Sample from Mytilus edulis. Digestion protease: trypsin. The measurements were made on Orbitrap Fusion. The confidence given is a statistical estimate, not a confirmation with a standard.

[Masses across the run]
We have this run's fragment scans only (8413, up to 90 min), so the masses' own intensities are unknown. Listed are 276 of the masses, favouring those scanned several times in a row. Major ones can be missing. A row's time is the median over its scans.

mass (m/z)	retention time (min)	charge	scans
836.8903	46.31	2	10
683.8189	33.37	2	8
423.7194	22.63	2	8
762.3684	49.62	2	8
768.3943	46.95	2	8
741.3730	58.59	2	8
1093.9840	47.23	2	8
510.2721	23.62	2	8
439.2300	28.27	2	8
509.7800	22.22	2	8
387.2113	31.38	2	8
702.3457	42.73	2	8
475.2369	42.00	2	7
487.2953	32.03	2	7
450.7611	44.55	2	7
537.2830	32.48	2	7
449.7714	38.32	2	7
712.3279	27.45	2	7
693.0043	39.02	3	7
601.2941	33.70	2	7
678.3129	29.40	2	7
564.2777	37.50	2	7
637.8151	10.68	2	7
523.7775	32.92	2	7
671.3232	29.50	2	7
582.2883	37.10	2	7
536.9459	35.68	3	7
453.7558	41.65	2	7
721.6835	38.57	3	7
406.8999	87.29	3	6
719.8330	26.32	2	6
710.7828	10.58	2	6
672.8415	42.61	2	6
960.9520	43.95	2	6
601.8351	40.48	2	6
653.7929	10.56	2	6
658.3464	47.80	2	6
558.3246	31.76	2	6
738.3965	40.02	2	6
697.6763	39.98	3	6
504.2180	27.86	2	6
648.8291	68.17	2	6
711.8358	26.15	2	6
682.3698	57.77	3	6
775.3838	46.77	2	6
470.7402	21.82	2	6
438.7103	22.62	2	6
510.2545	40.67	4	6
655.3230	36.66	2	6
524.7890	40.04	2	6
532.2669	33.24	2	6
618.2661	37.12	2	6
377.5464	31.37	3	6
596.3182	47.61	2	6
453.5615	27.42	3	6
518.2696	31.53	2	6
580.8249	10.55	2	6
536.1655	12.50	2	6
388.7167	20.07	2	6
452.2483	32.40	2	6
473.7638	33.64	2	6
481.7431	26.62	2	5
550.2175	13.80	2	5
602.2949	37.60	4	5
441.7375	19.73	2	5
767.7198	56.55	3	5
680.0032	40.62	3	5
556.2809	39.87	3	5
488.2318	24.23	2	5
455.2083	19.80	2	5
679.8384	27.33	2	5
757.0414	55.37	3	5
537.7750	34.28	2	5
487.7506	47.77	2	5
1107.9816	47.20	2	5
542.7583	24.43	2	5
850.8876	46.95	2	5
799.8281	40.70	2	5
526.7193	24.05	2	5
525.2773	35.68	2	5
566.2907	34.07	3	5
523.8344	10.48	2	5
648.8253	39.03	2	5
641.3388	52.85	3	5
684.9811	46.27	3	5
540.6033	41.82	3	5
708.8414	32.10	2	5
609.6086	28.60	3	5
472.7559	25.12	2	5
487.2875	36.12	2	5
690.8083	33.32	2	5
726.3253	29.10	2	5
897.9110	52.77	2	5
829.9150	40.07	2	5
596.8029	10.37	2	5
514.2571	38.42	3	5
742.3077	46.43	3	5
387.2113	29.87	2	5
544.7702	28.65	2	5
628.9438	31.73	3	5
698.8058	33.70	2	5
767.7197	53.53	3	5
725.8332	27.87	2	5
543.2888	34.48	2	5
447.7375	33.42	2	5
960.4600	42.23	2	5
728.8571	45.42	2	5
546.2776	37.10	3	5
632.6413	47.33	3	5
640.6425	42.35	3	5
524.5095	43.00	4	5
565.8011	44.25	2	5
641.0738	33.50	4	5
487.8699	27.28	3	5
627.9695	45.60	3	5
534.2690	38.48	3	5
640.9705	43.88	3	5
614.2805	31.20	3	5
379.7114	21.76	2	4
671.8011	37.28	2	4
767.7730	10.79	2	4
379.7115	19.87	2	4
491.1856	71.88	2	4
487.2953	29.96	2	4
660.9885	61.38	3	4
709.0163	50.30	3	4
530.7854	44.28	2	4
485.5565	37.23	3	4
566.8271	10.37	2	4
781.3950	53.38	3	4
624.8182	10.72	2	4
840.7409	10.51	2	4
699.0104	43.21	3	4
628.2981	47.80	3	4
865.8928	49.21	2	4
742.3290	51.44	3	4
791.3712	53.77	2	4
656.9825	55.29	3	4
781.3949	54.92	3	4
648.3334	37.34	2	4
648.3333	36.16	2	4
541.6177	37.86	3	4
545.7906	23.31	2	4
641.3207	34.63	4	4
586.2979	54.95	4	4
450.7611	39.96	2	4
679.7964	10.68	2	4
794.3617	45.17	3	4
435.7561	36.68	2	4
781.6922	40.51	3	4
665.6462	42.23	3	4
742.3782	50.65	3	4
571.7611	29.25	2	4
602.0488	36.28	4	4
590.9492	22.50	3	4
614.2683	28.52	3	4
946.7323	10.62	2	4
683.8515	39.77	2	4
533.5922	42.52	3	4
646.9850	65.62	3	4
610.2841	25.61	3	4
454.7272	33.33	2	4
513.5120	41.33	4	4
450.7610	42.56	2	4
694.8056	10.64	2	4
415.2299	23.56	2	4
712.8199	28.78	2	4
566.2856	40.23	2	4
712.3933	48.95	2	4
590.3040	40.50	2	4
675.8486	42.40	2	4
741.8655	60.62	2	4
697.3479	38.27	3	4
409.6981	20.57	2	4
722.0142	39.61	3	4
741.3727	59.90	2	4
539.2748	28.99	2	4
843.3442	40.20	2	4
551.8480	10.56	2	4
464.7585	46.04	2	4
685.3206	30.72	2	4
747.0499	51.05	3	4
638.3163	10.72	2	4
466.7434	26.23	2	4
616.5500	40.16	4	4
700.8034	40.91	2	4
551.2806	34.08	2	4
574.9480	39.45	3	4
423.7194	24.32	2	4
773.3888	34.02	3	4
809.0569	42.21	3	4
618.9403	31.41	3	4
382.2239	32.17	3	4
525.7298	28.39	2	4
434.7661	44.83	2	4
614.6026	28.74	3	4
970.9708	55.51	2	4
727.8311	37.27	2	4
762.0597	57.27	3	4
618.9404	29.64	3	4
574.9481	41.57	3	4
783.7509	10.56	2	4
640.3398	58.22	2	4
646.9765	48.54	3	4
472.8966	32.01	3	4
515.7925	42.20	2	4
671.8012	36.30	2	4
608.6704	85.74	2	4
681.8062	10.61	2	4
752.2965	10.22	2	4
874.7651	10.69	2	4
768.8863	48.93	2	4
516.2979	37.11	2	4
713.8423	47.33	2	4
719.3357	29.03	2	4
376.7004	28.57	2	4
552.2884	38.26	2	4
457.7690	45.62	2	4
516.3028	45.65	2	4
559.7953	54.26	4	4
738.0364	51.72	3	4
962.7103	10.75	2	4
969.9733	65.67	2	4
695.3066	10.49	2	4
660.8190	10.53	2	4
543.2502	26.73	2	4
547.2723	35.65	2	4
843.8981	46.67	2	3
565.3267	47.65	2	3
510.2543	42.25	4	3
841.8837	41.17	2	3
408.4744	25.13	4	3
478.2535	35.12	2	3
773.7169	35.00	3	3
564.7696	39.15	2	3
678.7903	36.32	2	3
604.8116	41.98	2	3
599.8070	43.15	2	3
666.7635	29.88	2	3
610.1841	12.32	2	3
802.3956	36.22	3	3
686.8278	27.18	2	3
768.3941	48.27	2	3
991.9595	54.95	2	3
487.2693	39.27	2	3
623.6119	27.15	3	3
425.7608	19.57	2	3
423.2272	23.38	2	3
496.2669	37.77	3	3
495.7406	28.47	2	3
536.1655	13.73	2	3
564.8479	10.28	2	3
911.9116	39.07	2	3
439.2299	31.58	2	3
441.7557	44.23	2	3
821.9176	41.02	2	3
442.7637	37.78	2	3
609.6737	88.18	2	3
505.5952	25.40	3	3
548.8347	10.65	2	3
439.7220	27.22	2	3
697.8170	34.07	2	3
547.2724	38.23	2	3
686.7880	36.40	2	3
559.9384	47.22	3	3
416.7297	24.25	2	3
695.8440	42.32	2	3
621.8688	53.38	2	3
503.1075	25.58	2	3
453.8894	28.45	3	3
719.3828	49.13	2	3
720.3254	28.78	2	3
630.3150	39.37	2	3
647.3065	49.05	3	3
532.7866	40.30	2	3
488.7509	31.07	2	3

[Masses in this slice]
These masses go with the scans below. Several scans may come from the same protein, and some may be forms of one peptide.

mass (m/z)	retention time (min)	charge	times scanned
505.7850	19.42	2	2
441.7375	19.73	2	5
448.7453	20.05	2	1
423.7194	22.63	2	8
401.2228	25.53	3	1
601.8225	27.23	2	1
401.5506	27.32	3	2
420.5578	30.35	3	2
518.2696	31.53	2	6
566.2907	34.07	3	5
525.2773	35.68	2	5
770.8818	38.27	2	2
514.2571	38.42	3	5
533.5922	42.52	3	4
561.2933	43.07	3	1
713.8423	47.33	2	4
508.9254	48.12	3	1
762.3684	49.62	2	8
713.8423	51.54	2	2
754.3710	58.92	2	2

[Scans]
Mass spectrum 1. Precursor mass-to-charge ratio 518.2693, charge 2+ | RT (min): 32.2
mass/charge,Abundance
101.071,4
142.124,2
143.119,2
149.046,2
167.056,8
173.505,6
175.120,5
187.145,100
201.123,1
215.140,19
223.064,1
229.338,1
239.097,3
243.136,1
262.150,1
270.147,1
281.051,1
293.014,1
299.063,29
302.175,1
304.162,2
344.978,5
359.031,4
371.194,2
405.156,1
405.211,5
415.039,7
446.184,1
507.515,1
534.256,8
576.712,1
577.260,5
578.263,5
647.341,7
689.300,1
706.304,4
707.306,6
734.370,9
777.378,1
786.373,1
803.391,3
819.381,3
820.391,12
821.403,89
Peptide: TISSLETER [0.99]
Protein: Uncharacterized protein (MEDL_48358, A0A8S3TQ41)
Fragment assignments: y1 +R at 175.120 | y2 +E at 304.162 | y3 +T at 405.211 | y4 +E at 534.256 | y5 +L at 647.341 | y6 +S at 734.370 | y7 +S at 821.403 | b2 +TI at 215.140 | b3 +S at 302.175 | y7-H2O at 803.391 | b4-H2O at 371.194 | a2 at 187.145 | int(IS) at 201.123 | int(LE) at 243.136

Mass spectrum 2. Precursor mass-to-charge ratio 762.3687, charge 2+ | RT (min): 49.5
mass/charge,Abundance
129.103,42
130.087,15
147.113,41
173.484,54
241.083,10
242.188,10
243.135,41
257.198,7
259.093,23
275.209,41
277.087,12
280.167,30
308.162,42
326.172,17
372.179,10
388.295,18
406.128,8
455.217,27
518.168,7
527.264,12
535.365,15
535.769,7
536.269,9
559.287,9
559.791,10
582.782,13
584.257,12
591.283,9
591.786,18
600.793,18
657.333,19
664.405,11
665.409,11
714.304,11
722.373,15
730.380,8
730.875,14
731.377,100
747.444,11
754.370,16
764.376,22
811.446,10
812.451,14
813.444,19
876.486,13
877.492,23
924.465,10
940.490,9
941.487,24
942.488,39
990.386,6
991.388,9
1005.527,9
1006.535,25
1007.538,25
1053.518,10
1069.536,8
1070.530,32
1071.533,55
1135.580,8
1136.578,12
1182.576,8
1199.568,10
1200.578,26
Peptide: (pyro)-QTLEEEM(ox)EFLKK [0.99]
Protein: Uncharacterized protein (MEDL_48358, A0A8S3TQ41)
Fragment assignments: y1 +K at 147.113 | y2 +K at 275.209 | y3 +L at 388.295 | y4 +F at 535.365 | y5 +E at 664.405 | y6 +M(ox) at 811.446 | y7 +E at 940.490 | y8 +E at 1069.536 | b3 +(pyro)-QTL at 326.172 | b4 +E at 455.217 | b5 +E at 584.257 | y1-H2O at 129.103 | y1-NH3 at 130.087 | y2-H2O at 257.198 | y6-CH4SO at 747.444 | y7-CH4SO at 876.486 | y8-CH4SO at 1005.527 | y9-NH3++ at 591.283 | b3-H2O at 308.162 | int(LEE) at 372.179 | int(EEM(ox)) at 406.128

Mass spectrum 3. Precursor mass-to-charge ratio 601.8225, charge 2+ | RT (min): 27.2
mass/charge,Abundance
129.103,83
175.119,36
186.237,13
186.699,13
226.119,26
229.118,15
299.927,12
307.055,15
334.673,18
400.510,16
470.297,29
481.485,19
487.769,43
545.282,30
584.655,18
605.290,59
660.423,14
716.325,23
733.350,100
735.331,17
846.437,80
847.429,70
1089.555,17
Peptide: IN(deam)KLQSEVDR [0.99]
Protein: Uncharacterized protein (MEDL_48358, A0A8S3TQ41)
Fragment assignments: y1 +R at 175.119 | y5 at 605.290 | y6 +Q at 733.350 | y7 +L at 846.437 | y8++ +K at 487.769 | y9 +N(deam) at 1089.555 | y9++ at 545.282 | b2 +IN(deam) at 229.118 | b4 +KL at 470.297 | y6-NH3 at 716.325

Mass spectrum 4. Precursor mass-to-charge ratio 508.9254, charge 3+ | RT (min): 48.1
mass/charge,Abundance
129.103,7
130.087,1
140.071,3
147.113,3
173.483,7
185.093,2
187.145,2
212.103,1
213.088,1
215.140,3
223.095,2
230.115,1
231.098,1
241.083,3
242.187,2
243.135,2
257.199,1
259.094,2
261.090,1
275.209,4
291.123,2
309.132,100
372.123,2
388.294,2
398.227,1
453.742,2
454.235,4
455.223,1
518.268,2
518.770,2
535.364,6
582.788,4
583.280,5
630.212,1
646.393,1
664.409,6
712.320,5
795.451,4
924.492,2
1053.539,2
Compared with scan 2, this peptide measures about 1.03 Da heavier. Shared peaks include that scan's y1, y2, y3, y4 and y5.
Peptide: QTLEEEMEFLKK [0.99]
Protein: Uncharacterized protein (MEDL_48358, A0A8S3TQ41)
Fragment assignments: y1 +K at 147.113 | y2 +K at 275.209 | y3 +L at 388.294 | y4 +F at 535.364 | y5 +E at 664.409 | y6 +M at 795.451 | y6++ at 398.227 | y7 +E at 924.492 | y8 +E at 1053.539 | b2 +QT at 230.115 | y1-H2O at 129.103 | y1-NH3 at 130.087 | y2-H2O at 257.199 | y5-H2O at 646.393 | y7-H2O++ at 453.742 | y8-H2O++ at 518.268 | y9-H2O++ at 582.788 | b2-H2O at 212.103 | b2-NH3 at 213.088 | b4-H2O at 454.235 | b4-NH3 at 455.223 | b5-H2O at 583.280 | b6-H2O at 712.320 | y8-H2O++ isotope at 518.770

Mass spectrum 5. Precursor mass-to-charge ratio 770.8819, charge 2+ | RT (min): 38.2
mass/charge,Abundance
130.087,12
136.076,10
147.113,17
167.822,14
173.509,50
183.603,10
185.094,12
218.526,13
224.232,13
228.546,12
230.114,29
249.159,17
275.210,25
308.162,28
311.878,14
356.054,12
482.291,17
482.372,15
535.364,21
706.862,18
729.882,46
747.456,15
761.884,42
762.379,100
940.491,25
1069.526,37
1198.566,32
Relative to scan 4, the neutral mass is about 15.99 Da heavier. The peaks in common include scan 4's b2, y1, y2 and y4. Shifted by that mass: scan 4's y7 to 940.491, y8 to 1069.526.
Peptide: QTLEEEM(ox)EFLKK [0.99]
Protein: Uncharacterized protein (MEDL_48358, A0A8S3TQ41)
Fragment assignments: y1 +K at 147.113 | y2 +K at 275.210 | y4 +FL at 535.364 | y7 +EM(ox)E at 940.491 | y8 +E at 1069.526 | y9 +E at 1198.566 | y11++ +TL at 706.862 | b2 +QT at 230.114 | y1-NH3 at 130.087 | parent-H2O++ at 761.884 | parent-NH3++ at 762.379

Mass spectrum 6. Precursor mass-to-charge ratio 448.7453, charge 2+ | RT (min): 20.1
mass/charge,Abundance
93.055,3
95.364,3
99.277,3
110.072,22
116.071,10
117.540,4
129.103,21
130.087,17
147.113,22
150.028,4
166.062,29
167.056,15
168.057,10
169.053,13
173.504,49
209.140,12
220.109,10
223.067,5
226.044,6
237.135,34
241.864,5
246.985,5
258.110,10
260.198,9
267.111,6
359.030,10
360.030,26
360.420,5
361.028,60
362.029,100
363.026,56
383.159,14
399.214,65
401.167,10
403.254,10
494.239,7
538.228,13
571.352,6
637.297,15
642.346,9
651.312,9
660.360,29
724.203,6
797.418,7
Peptide: VHEQE(me)LK [0.85]
Protein: Uncharacterized protein (MEDL_48358, A0A8S3TQ41)
Fragment assignments: y1 +K at 147.113 | y2 +L at 260.198 | y3 +E(me) at 403.254 | y5 +EQ at 660.360 | y6 +H at 797.418 | y6++ at 399.214 | b2 +VH at 237.135 | b4 +EQ at 494.239 | b5 +E(me) at 637.297 | y1-H2O at 129.103 | y1-NH3 at 130.087 | y5-H2O at 642.346 | a2 at 209.140 | int(EQE(me)-H2O) at 383.159 | int(EQE(me)) at 401.167 | int(HEQE(me)) at 538.228 | immonium H at 110.072

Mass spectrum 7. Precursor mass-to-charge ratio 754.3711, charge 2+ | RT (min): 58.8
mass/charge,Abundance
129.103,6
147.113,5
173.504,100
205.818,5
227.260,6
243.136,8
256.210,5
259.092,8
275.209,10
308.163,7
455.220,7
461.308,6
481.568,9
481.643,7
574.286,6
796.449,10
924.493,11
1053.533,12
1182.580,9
Relative to scan 2, this peptide measures about 16.00 Da lighter. The peaks in common include that scan's b4, y1 and y2. Moved by the same mass: scan 2's y7 to 924.493, y8 to 1053.533.
Peptide: (pyro)-QTLEEEMEFLKK [0.90]
Protein: Uncharacterized protein (MEDL_48358, A0A8S3TQ41)
Fragment assignments: y1 +K at 147.113 | y2 +K at 275.209 | y7 at 924.493 | y8 +E at 1053.533 | y9 +E at 1182.580 | b4 at 455.220 | y1-H2O at 129.103 | b3-H2O at 308.163

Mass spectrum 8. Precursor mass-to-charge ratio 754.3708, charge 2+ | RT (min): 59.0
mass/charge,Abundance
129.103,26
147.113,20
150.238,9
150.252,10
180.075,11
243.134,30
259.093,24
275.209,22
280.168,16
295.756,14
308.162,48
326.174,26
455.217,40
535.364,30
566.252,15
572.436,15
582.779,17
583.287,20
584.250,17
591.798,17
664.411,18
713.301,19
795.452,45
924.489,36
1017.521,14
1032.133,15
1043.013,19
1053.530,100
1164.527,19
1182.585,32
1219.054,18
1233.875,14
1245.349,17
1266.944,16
Same precursor as scan 7 and at about the same time. The peaks in common include that scan's b4, y1, y2, y7, y8 and y9.
Peptide: (pyro)-QTLEEEMEFLKK [0.99]
Protein: Uncharacterized protein (MEDL_48358, A0A8S3TQ41)
Fragment assignments: y1 +K at 147.113 | y2 +K at 275.209 | y4 +FL at 535.364 | y5 +E at 664.411 | y6 +M at 795.452 | y7 +E at 924.489 | y8 +E at 1053.530 | y9 +E at 1182.585 | y9++ at 591.798 | b3 +(pyro)-QTL at 326.174 | b4 +E at 455.217 | b5 +E at 584.250 | b6 +E at 713.301 | y1-H2O at 129.103 | y9-H2O++ at 582.779 | y9-NH3++ at 583.287 | b3-H2O at 308.162 | b5-H2O at 566.252 | int(LE) at 243.134 | int(EE) at 259.093

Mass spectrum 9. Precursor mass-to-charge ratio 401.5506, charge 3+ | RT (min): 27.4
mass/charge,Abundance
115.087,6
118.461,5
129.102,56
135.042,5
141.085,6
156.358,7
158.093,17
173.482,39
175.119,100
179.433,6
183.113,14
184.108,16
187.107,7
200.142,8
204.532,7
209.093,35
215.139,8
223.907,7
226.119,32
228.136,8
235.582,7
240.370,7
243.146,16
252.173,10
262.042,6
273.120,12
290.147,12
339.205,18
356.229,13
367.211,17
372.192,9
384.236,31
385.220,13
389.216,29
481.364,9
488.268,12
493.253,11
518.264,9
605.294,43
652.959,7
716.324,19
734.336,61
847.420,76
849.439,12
Peptide: INKLQ(deam)SEVDR [0.99]
Protein: Uncharacterized protein (MEDL_48358, A0A8S3TQ41)
Fragment assignments: y1 +R at 175.119 | y2 +D at 290.147 | y3 +V at 389.216 | y4 +E at 518.264 | y5 +S at 605.294 | y6 +Q(deam) at 734.336 | y7 +L at 847.420 | y8++ +K at 488.268 | b2 +IN at 228.136 | b3 +K at 356.229 | y1-NH3 at 158.093 | y2-NH3 at 273.120 | y3-NH3 at 372.192 | y6-H2O at 716.324 | b3-NH3 at 339.205 | a2 at 200.142 | int(NK) at 243.146

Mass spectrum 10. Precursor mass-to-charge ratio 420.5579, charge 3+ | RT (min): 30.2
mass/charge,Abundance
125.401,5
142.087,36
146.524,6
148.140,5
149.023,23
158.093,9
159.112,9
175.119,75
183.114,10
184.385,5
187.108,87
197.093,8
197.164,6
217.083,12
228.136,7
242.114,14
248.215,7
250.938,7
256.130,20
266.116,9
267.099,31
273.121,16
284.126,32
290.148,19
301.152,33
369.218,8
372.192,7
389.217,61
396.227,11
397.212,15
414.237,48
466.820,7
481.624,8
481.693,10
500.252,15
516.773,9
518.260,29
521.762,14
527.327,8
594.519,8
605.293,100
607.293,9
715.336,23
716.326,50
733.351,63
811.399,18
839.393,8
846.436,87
Compared with scan 3, the neutral mass is about 57.02 Da heavier. Recurring here: that scan's y1, y5, y6 and y7. Moved by the same mass: scan 3's b4 to 527.327.
Peptide: INK(cm)LQSEVDR [0.75]
Protein: Uncharacterized protein (MEDL_48358, A0A8S3TQ41), if the peptide is right
Fragment assignments: y1 +R at 175.119 | y2 +D at 290.148 | y3 +V at 389.217 | y4 +E at 518.260 | y5 +S at 605.293 | y6 +Q at 733.351 | y7 +L at 846.436 | y8++ +K(cm) at 516.773 | b2 +IN at 228.136 | b3 +K(cm) at 414.237 | b4 +L at 527.327 | y1-NH3 at 158.093 | y2-NH3 at 273.121 | y3-NH3 at 372.192 | y4-H2O at 500.252 | y6-H2O at 715.336 | y6-NH3 at 716.326 | b3-H2O at 396.227 | b3-NH3 at 397.212 | int(SE) at 217.083 | int(NK(cm)) at 301.152

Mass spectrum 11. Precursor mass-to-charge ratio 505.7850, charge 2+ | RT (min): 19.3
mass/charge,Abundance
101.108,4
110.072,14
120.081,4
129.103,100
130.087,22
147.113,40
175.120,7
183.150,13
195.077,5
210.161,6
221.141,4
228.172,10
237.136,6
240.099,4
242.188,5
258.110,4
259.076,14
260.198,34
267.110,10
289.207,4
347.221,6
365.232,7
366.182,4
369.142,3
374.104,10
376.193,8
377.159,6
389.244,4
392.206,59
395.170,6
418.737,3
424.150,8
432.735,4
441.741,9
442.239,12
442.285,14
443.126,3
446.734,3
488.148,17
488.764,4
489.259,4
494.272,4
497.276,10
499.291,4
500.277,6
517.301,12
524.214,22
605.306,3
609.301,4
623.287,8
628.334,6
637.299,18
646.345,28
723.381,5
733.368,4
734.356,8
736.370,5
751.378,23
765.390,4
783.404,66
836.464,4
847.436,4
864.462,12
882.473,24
Compared with scan 6, this peptide measures about 114.08 Da heavier. Shared peaks include scan 6's y1 and y2. Shifted by that mass: scan 6's b5 to 751.378 (b6 here).
Peptide: KVHEQELK [0.99]
Protein: Uncharacterized protein (MEDL_48358, A0A8S3TQ41)
Fragment assignments: y1 +K at 147.113 | y2 +L at 260.198 | y3 +E at 389.244 | y4 +Q at 517.301 | y5 +E at 646.345 | y6 +H at 783.404 | y6++ at 392.206 | y7 +V at 882.473 | y7++ at 441.741 | b2 +KV at 228.172 | b3 +H at 365.232 | b4 +E at 494.272 | b6 +QE at 751.378 | b6++ at 376.193 | b7 +L at 864.462 | b7++ at 432.735 | y1-H2O at 129.103 | y1-NH3 at 130.087 | y2-H2O at 242.188 | y4-H2O at 499.291 | y4-NH3 at 500.277 | y5-H2O at 628.334 | y6-H2O at 765.390 | b2-H2O at 210.161 | b3-H2O at 347.221 | b5-NH3 at 605.306 | b6-H2O at 733.368 | b6-NH3 at 734.356 | b7-NH3 at 847.436 | a1 at 101.108 | a6 at 723.381 | a7 at 836.464 | parent-NH3++ at 497.276 | int(VH) at 237.136 | int(EQ-H2O) at 240.099 | int(EQ) at 258.110 | int(HE) at 267.110 | int(VHE) at 366.182 | int(HEQ-H2O) at 377.159 | int(HEQ) at 395.170 | int(HEQE) at 524.214 | immonium H at 110.072

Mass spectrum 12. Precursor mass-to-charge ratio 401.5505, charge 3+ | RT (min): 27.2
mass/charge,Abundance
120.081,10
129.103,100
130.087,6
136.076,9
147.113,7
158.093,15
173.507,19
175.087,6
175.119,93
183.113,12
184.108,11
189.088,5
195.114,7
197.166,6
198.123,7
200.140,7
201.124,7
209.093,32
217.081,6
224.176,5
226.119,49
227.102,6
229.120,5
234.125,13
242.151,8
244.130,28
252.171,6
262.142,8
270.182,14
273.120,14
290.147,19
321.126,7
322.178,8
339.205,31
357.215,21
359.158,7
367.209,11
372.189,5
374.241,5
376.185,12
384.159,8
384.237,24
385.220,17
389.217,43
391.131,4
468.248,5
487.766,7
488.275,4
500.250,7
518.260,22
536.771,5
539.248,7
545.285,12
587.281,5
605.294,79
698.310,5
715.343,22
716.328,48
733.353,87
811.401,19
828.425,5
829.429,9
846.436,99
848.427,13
The same precursor as scan 9 and at about the same time. A modification may sit on another residue here, which would move the fragments between the two sites. The peaks in common include scan 9's y1, y2, y3, y4 and y5.
Peptide: IN(deam)KLQSEVDR [0.99]
Protein: Uncharacterized protein (MEDL_48358, A0A8S3TQ41)
Fragment assignments: y1 +R at 175.119 | y2 +D at 290.147 | y3 +V at 389.217 | y3++ at 195.114 | y4 +E at 518.260 | y5 +S at 605.294 | y6 +Q at 733.353 | y7 +L at 846.436 | y8++ +K at 487.766 | y9++ +N(deam) at 545.285 | b2 +IN(deam) at 229.120 | b3 +K at 357.215 | y1-NH3 at 158.093 | y2-NH3 at 273.120 | y3-NH3 at 372.189 | y4-H2O at 500.250 | y5-H2O at 587.281 | y6-H2O at 715.343 | y6-NH3 at 716.328 | y7-H2O at 828.425 | y9-NH3++ at 536.771 | b3-H2O at 339.205 | a2 at 201.124 | int(SE-CO) at 189.088 | int(SE) at 217.081 | int(LQ) at 242.151 | int(N(deam)K) at 244.130

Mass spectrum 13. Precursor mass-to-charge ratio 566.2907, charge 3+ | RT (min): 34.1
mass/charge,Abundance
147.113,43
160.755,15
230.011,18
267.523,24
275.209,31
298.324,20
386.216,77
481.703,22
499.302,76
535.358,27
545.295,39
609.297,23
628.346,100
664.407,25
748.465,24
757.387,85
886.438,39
Compared with scan 5, this peptide measures about 156.10 Da heavier. Shared peaks include that scan's y1, y2 and y4. Shifted by that mass: that scan's b2 to 386.216 (b3 here).
Peptide: RQTLEEEM(ox)EFLKK [0.99]
Protein: Uncharacterized protein (MEDL_48358, A0A8S3TQ41)
Fragment assignments: y1 +K at 147.113 | y2 +K at 275.209 | y4 +FL at 535.358 | y5 +E at 664.407 | b3 +RQT at 386.216 | b4 +L at 499.302 | b5 +E at 628.346 | b6 +E at 757.387 | b7 +E at 886.438

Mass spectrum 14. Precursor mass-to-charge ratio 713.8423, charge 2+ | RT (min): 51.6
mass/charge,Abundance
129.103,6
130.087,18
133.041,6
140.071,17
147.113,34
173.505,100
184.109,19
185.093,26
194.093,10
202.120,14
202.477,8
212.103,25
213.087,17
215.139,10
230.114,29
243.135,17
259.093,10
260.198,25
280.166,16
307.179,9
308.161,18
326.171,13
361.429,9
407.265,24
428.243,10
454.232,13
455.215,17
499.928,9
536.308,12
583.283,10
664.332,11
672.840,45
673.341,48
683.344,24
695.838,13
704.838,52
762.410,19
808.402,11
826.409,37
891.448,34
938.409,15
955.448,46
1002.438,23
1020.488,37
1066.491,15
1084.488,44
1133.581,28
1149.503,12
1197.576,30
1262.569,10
Against scan 5, the neutral mass is about 114.08 Da lighter. The peaks in common include that scan's b2 and y1. Shifted by that mass: scan 5's y7 to 826.409 (y6 here), y8 to 955.448 (y7 here), y9 to 1084.488 (y8 here).
Peptide: QTLEEE(me)M(ox)EFLK [0.90]
Protein: Uncharacterized protein (MEDL_48358, A0A8S3TQ41)
Fragment assignments: y1 +K at 147.113 | y2 +L at 260.198 | y3 +F at 407.265 | y4 +E at 536.308 | y5 +M(ox) at 683.344 | y6 +E(me) at 826.409 | y7 +E at 955.448 | y8 +E at 1084.488 | y9 +L at 1197.576 | b2 +QT at 230.114 | y1-H2O at 129.103 | y1-NH3 at 130.087 | y6-CH4SO at 762.410 | y6-H2O at 808.402 | y7-CH4SO at 891.448 | y7-NH3 at 938.409 | y8-CH4SO at 1020.488 | y8-H2O at 1066.491 | y9-CH4SO at 1133.581 | b2-H2O at 212.103 | b2-NH3 at 213.087 | b3-NH3 at 326.171 | b4-H2O at 454.232 | b4-NH3 at 455.215 | b10-H2O at 1262.569 | a2 at 202.120 | parent-H2O++ at 704.838 | int(TL) at 215.139 | int(LE) at 243.135 | int(EE) at 259.093

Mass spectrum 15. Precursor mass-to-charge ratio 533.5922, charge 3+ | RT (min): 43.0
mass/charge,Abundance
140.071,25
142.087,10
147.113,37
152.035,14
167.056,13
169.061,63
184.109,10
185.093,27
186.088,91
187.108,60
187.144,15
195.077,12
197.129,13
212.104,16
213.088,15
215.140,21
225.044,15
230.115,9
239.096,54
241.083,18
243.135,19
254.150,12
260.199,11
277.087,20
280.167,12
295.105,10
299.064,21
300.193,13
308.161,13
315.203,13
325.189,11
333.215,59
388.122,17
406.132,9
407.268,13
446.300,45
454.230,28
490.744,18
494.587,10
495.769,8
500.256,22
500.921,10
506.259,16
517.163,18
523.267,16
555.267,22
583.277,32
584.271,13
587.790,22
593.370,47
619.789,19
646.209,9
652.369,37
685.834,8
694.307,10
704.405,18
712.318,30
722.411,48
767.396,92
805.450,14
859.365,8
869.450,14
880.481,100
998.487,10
Compared with scan 5, this peptide measures about 58.01 Da heavier. The peaks in common include scan 5's b2 and y1. Shifted by that mass: that scan's y2 to 333.215, y4 to 593.370, y7 to 998.487.
Peptide: QTLEEEM(ox)EFLK(cm)K [0.65] or QTLEEEM(ox)EFLKK(cm) [0.05]
The fragments leave the site open.
Protein: Uncharacterized protein (MEDL_48358, A0A8S3TQ41), if the peptide is right
Fragment assignments (best match): y1 +K at 147.113 | y2 +K(cm) at 333.215 | y3 +L at 446.300 | y4 +F at 593.370 | y5 +E at 722.411 | y6 +M(ox) at 869.450 | y7 +E at 998.487 | b2 +QT at 230.115 | y3-NH3++ at 215.140 | y5-H2O at 704.405 | y6-CH4SO at 805.450 | y7-H2O++ at 490.744 | y8-H2O++ at 555.267 | y9-H2O++ at 619.789 | b2-H2O at 212.104 | b2-NH3 at 213.088 | b3-H2O at 325.189 | b4-H2O at 454.230 | b5-H2O at 583.277 | b6-H2O at 712.318 | b7-H2O at 859.365 | a3 at 315.203 | int(EEM(ox)-H2O) at 388.122 | int(EEM(ox)) at 406.132

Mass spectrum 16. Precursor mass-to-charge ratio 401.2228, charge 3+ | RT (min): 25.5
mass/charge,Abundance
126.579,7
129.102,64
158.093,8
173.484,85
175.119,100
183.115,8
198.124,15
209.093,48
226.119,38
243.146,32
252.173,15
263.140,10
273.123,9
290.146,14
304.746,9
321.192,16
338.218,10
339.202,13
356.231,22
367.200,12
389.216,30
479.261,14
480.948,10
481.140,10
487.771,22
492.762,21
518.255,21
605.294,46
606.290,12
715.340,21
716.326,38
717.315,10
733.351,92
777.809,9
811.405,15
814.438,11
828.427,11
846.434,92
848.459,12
Against scan 12, the neutral mass is about 0.98 Da lighter. The peaks in common include scan 12's y1, y2, y3, y4, y5, y6, y7 and y8++. Moved by the same mass: that scan's b3 to 356.231.
Peptide: INKLQSEVDR [0.99]
Protein: Uncharacterized protein (MEDL_48358, A0A8S3TQ41)
Fragment assignments: y1 +R at 175.119 | y2 +D at 290.146 | y3 +V at 389.216 | y4 +E at 518.255 | y5 +S at 605.294 | y6 +Q at 733.351 | y7 +L at 846.434 | y8++ +K at 487.771 | b3 +INK at 356.231 | y1-NH3 at 158.093 | y2-NH3 at 273.123 | y6-H2O at 715.340 | y6-NH3 at 716.326 | y7-H2O at 828.427 | y8-NH3++ at 479.261 | b3-H2O at 338.218 | b3-NH3 at 339.202 | int(NK) at 243.146

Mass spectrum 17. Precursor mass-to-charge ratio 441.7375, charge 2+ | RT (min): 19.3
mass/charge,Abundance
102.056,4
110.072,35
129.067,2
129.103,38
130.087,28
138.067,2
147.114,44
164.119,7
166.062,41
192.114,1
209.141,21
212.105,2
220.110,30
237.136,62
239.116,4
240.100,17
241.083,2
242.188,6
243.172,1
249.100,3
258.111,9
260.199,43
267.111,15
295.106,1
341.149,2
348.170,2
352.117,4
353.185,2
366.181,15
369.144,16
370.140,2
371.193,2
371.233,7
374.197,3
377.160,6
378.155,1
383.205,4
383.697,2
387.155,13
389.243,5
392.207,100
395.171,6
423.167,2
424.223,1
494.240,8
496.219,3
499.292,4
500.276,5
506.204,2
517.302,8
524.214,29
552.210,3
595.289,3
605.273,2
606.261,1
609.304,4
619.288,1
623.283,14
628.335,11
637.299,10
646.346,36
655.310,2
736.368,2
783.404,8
Compared with scan 6, this peptide measures about 14.02 Da lighter. Recurring here: scan 6's b2, b4, y1 and y2. Shifted by that mass, divided by the ion's charge: that scan's b5 to 623.283, y3 to 389.243, y5 to 646.346, y6 to 783.404, y6++ to 392.207.
Peptide: VHEQELK [0.99]
Protein: Uncharacterized protein (MEDL_48358, A0A8S3TQ41)
Fragment assignments: y1 +K at 147.114 | y2 +L at 260.199 | y3 +E at 389.243 | y4 +Q at 517.302 | y5 +E at 646.346 | y6 +H at 783.404 | y6++ at 392.207 | b2 +VH at 237.136 | b3 +E at 366.181 | b4 +Q at 494.240 | b5 +E at 623.283 | b6 +L at 736.368 | y1-H2O at 129.103 | y1-NH3 at 130.087 | y2-H2O at 242.188 | y2-NH3 at 243.172 | y3-H2O at 371.233 | y4-H2O at 499.292 | y4-NH3 at 500.276 | y5-H2O at 628.335 | y6-H2O++ at 383.205 | y6-NH3++ at 383.697 | b3-H2O at 348.170 | b5-H2O at 605.273 | b5-NH3 at 606.261 | a2 at 209.141 | a5 at 595.289 | int(HE-CO) at 239.116 | int(EQ-H2O) at 240.100 | int(HE-H2O) at 249.100 | int(EQ) at 258.111 | int(HE) at 267.111 | int(QEL-H2O) at 353.185 | int(EQE-H2O) at 369.144 | int(QEL) at 371.193 | int(HEQ-H2O) at 377.160 | int(EQE) at 387.155 | int(HEQ) at 395.171 | int(HEQE) at 524.214 | immonium E at 102.056 | immonium H at 110.072

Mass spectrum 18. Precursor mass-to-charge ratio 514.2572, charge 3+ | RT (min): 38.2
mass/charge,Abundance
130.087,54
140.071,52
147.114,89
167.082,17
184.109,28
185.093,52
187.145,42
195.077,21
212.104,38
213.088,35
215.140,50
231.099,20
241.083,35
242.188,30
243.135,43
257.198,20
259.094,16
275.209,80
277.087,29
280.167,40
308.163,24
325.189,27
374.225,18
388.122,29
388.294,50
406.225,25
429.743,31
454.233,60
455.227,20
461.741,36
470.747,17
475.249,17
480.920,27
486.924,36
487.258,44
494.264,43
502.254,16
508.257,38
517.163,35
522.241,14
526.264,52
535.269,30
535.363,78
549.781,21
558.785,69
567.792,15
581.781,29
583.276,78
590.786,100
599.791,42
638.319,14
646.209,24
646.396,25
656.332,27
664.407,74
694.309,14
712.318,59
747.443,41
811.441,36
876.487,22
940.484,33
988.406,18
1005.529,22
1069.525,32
Same neutral mass as scan 5, at another charge and at about the same time. The peaks in common include scan 5's y1, y2, y4, y7 and y8.
Peptide: QTLEEEM(ox)EFLKK [0.99]
Protein: Uncharacterized protein (MEDL_48358, A0A8S3TQ41)
Fragment assignments: y1 +K at 147.114 | y2 +K at 275.209 | y3 +L at 388.294 | y4 +F at 535.363 | y5 +E at 664.407 | y6 +M(ox) at 811.441 | y6++ at 406.225 | y7 +E at 940.484 | y7++ at 470.747 | y8 +E at 1069.525 | y8++ at 535.269 | y9++ +E at 599.791 | y10++ +L at 656.332 | y1-NH3 at 130.087 | y2-H2O at 257.198 | y5-H2O at 646.396 | y6-CH4SO at 747.443 | y6-CH4SO++ at 374.225 | y7-CH4SO at 876.487 | y7-H2O++ at 461.741 | y8-CH4SO at 1005.529 | y8-H2O++ at 526.264 | y9-CH4SO++ at 567.792 | y9-H2O++ at 590.786 | b2-H2O at 212.104 | b2-NH3 at 213.088 | b3-H2O at 325.189 | b4-H2O at 454.233 | b5-H2O at 583.276 | b6-H2O at 712.318 | b8-H2O at 988.406 | parent-H2O+++ at 508.257 | int(TL-CO) at 187.145 | int(TL) at 215.140 | int(EE-CO) at 231.099 | int(EE-H2O) at 241.083 | int(LK) at 242.188 | int(LE) at 243.135 | int(EE) at 259.094 | int(EM(ox)) at 277.087

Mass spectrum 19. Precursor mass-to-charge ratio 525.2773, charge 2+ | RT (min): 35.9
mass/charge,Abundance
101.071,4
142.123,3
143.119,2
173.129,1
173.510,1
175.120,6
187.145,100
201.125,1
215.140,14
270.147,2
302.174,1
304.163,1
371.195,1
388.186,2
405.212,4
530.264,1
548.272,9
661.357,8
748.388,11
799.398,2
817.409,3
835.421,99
Against scan 1, the neutral mass is about 14.02 Da heavier. Shared peaks include scan 1's b2, b3, y1, y2 and y3. Shifted by that mass: that scan's y4 to 548.272, y5 to 661.357, y6 to 748.388, y7 to 835.421.
Peptide: TISSLE(me)TER [0.90]
Protein: Uncharacterized protein (MEDL_48358, A0A8S3TQ41)
Fragment assignments: y1 +R at 175.120 | y2 +E at 304.163 | y3 +T at 405.212 | y4 +E(me) at 548.272 | y5 +L at 661.357 | y6 +S at 748.388 | y7 +S at 835.421 | b2 +TI at 215.140 | b3 +S at 302.174 | y3-NH3 at 388.186 | y4-H2O at 530.264 | y7-H2O at 817.409 | b4-H2O at 371.195 | a2 at 187.145 | int(IS-CO) at 173.129 | int(IS) at 201.125

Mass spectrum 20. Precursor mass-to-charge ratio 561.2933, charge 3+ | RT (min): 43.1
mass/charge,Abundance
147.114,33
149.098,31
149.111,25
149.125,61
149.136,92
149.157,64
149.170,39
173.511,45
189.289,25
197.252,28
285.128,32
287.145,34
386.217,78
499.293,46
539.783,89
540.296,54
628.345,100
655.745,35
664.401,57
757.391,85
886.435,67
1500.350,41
Peptide: RQTLEEEMEFLKK with an M+1 precursor [0.99]
Protein: Uncharacterized protein (MEDL_48358, A0A8S3TQ41)
Fragment assignments: y1 +K at 147.114 | y5 at 664.401 | b3 +RQT at 386.217 | b4 +L at 499.293 | b5 +E at 628.345 | b6 +E at 757.391 | b7 +E at 886.435

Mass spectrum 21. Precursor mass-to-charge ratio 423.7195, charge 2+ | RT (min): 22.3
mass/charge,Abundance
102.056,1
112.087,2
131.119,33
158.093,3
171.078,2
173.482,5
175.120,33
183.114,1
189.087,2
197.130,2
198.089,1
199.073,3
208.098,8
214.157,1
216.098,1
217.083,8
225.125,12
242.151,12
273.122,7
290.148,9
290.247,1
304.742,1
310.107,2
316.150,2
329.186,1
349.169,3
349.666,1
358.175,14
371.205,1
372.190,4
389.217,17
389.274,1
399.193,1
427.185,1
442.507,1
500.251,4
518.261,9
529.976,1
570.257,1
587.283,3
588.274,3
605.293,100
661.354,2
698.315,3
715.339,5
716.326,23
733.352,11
Relative to scan 16, the neutral mass is about 355.22 Da lighter. Shared peaks include that scan's y1, y2, y3, y4, y5 and y6.
Peptide: LQSEVDR [0.99]
Protein: Uncharacterized protein (MEDL_48358, A0A8S3TQ41)
Fragment assignments: y1 +R at 175.120 | y2 +D at 290.148 | y3 +V at 389.217 | y4 +E at 518.261 | y5 +S at 605.293 | y6 +Q at 733.352 | b2 +LQ at 242.151 | b3 +S at 329.186 | y1-NH3 at 158.093 | y2-NH3 at 273.122 | y3-H2O at 371.205 | y3-NH3 at 372.190 | y4-H2O at 500.251 | y5-H2O at 587.283 | y6-H2O at 715.339 | y6-NH3 at 716.326 | y6-H2O++ at 358.175 | b2-NH3 at 225.125 | a2 at 214.157 | int(SE-CO) at 189.087 | int(QS-H2O) at 198.089 | int(SE-H2O) at 199.073 | int(QS) at 216.098 | int(SE) at 217.083 | int(SEV) at 316.150 | immonium E at 102.056 | immonium R-NH3 at 112.087

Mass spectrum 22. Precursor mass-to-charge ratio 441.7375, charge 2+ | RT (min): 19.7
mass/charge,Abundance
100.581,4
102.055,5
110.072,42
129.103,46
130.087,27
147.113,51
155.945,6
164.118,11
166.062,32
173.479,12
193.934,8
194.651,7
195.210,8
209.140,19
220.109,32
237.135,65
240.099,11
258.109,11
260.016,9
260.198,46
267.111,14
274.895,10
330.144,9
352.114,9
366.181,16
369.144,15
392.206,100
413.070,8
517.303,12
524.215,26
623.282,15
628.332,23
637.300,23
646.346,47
Same precursor as scan 17 and at about the same time. Shared peaks include scan 17's b2, b3, b5, y1, y2, y4, y5 and y6++.
Peptide: VHEQELK [0.95]
Protein: Uncharacterized protein (MEDL_48358, A0A8S3TQ41)
Fragment assignments: y1 +K at 147.113 | y2 +L at 260.198 | y4 +QE at 517.303 | y5 +E at 646.346 | y6++ +H at 392.206 | b2 +VH at 237.135 | b3 +E at 366.181 | b5 +QE at 623.282 | y1-H2O at 129.103 | y1-NH3 at 130.087 | y5-H2O at 628.332 | a2 at 209.140 | int(EQ-H2O) at 240.099 | int(EQ) at 258.109 | int(HE) at 267.111 | int(HEQE) at 524.215 | immonium E at 102.055 | immonium H at 110.072

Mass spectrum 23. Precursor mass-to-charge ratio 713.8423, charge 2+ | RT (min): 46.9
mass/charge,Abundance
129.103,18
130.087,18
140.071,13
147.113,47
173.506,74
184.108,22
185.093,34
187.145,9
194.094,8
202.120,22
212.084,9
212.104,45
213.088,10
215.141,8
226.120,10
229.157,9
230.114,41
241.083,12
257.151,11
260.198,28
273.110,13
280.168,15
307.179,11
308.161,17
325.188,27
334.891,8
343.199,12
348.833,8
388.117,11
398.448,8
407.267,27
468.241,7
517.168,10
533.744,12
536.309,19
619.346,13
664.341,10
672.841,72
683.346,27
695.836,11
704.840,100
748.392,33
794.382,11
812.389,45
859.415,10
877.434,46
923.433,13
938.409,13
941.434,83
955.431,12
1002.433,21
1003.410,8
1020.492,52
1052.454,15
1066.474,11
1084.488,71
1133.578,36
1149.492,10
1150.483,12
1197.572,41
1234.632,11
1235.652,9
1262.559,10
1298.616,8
Same precursor as scan 14, but 5 min earlier. A modification may sit on another residue here, which would move the fragments between the two sites. The peaks in common include scan 14's b2, y1, y2, y3, y4, y5, y8 and y9.
Peptide: QTLE(me)EEM(ox)EFLK [0.85]
Protein: Uncharacterized protein (MEDL_48358, A0A8S3TQ41)
Fragment assignments: y1 +K at 147.113 | y2 +L at 260.198 | y3 +F at 407.267 | y4 +E at 536.309 | y5 +M(ox) at 683.346 | y6 +E at 812.389 | y7 +E at 941.434 | y8 +E(me) at 1084.488 | y9 +L at 1197.572 | y10 +T at 1298.616 | b2 +QT at 230.114 | b3 +L at 343.199 | y1-H2O at 129.103 | y1-NH3 at 130.087 | y5-CH4SO at 619.346 | y6-CH4SO at 748.392 | y6-H2O at 794.382 | y7-CH4SO at 877.434 | y8-CH4SO at 1020.492 | y8-H2O at 1066.474 | y8-H2O++ at 533.744 | y9-CH4SO at 1133.578 | y10-CH4SO at 1234.632 | b2-H2O at 212.104 | b2-NH3 at 213.088 | b3-H2O at 325.188 | b10-H2O at 1262.559 | a2 at 202.120 | parent-H2O++ at 704.840 | int(TL-CO) at 187.145 | int(TL) at 215.141 | int(LE(me)-CO) at 229.157 | int(LE(me)) at 257.151 | int(E(me)E) at 273.110

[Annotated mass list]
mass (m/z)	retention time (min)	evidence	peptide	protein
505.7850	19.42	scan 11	KVHEQELK	Uncharacterized protein (A0A8S3TQ41)
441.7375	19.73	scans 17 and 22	VHEQELK	Uncharacterized protein (A0A8S3TQ41)
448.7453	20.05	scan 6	VHEQE(me)LK	Uncharacterized protein (A0A8S3TQ41)
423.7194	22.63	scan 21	LQSEVDR	Uncharacterized protein (A0A8S3TQ41)
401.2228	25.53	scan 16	INKLQSEVDR	Uncharacterized protein (A0A8S3TQ41)
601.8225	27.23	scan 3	IN(deam)KLQSEVDR	Uncharacterized protein (A0A8S3TQ41)
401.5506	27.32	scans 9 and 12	INKLQ(deam)SEVDR	Uncharacterized protein (A0A8S3TQ41)
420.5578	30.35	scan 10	INK(cm)LQSEVDR (uncertain)	Uncharacterized protein (A0A8S3TQ41), if the peptide is right
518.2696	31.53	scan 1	TISSLETER	Uncharacterized protein (A0A8S3TQ41)
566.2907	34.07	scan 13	RQTLEEEM(ox)EFLKK	Uncharacterized protein (A0A8S3TQ41)
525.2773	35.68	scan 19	TISSLE(me)TER	Uncharacterized protein (A0A8S3TQ41)
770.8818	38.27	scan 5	QTLEEEM(ox)EFLKK	Uncharacterized protein (A0A8S3TQ41)
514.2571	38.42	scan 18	QTLEEEM(ox)EFLKK	Uncharacterized protein (A0A8S3TQ41)
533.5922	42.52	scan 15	QTLEEEM(ox)EFLK(cm)K (uncertain)	Uncharacterized protein (A0A8S3TQ41), if the peptide is right
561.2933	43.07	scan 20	RQTLEEEMEFLKK with an M+1 precursor	Uncharacterized protein (A0A8S3TQ41)
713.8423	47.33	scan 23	QTLE(me)EEM(ox)EFLK	Uncharacterized protein (A0A8S3TQ41)
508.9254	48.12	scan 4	QTLEEEMEFLKK	Uncharacterized protein (A0A8S3TQ41)
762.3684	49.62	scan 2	(pyro)-QTLEEEM(ox)EFLKK	Uncharacterized protein (A0A8S3TQ41)
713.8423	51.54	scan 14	QTLEEE(me)M(ox)EFLK	Uncharacterized protein (A0A8S3TQ41)
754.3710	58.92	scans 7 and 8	(pyro)-QTLEEEMEFLKK	Uncharacterized protein (A0A8S3TQ41)

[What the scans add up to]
- Scans 1, 2, 3, 4, 5, 6, 7, 8, 9, 11, 12, 13, 14, 16, 17, 18, 19, 20, 21, 22 and 23: 8 peptides of Uncharacterized protein (MEDL_48358, A0A8S3TQ41). These scans cover residues 230-238, 245-254 and 273-292 of its 1320 residues. Scans 10 and 15 may belong here too.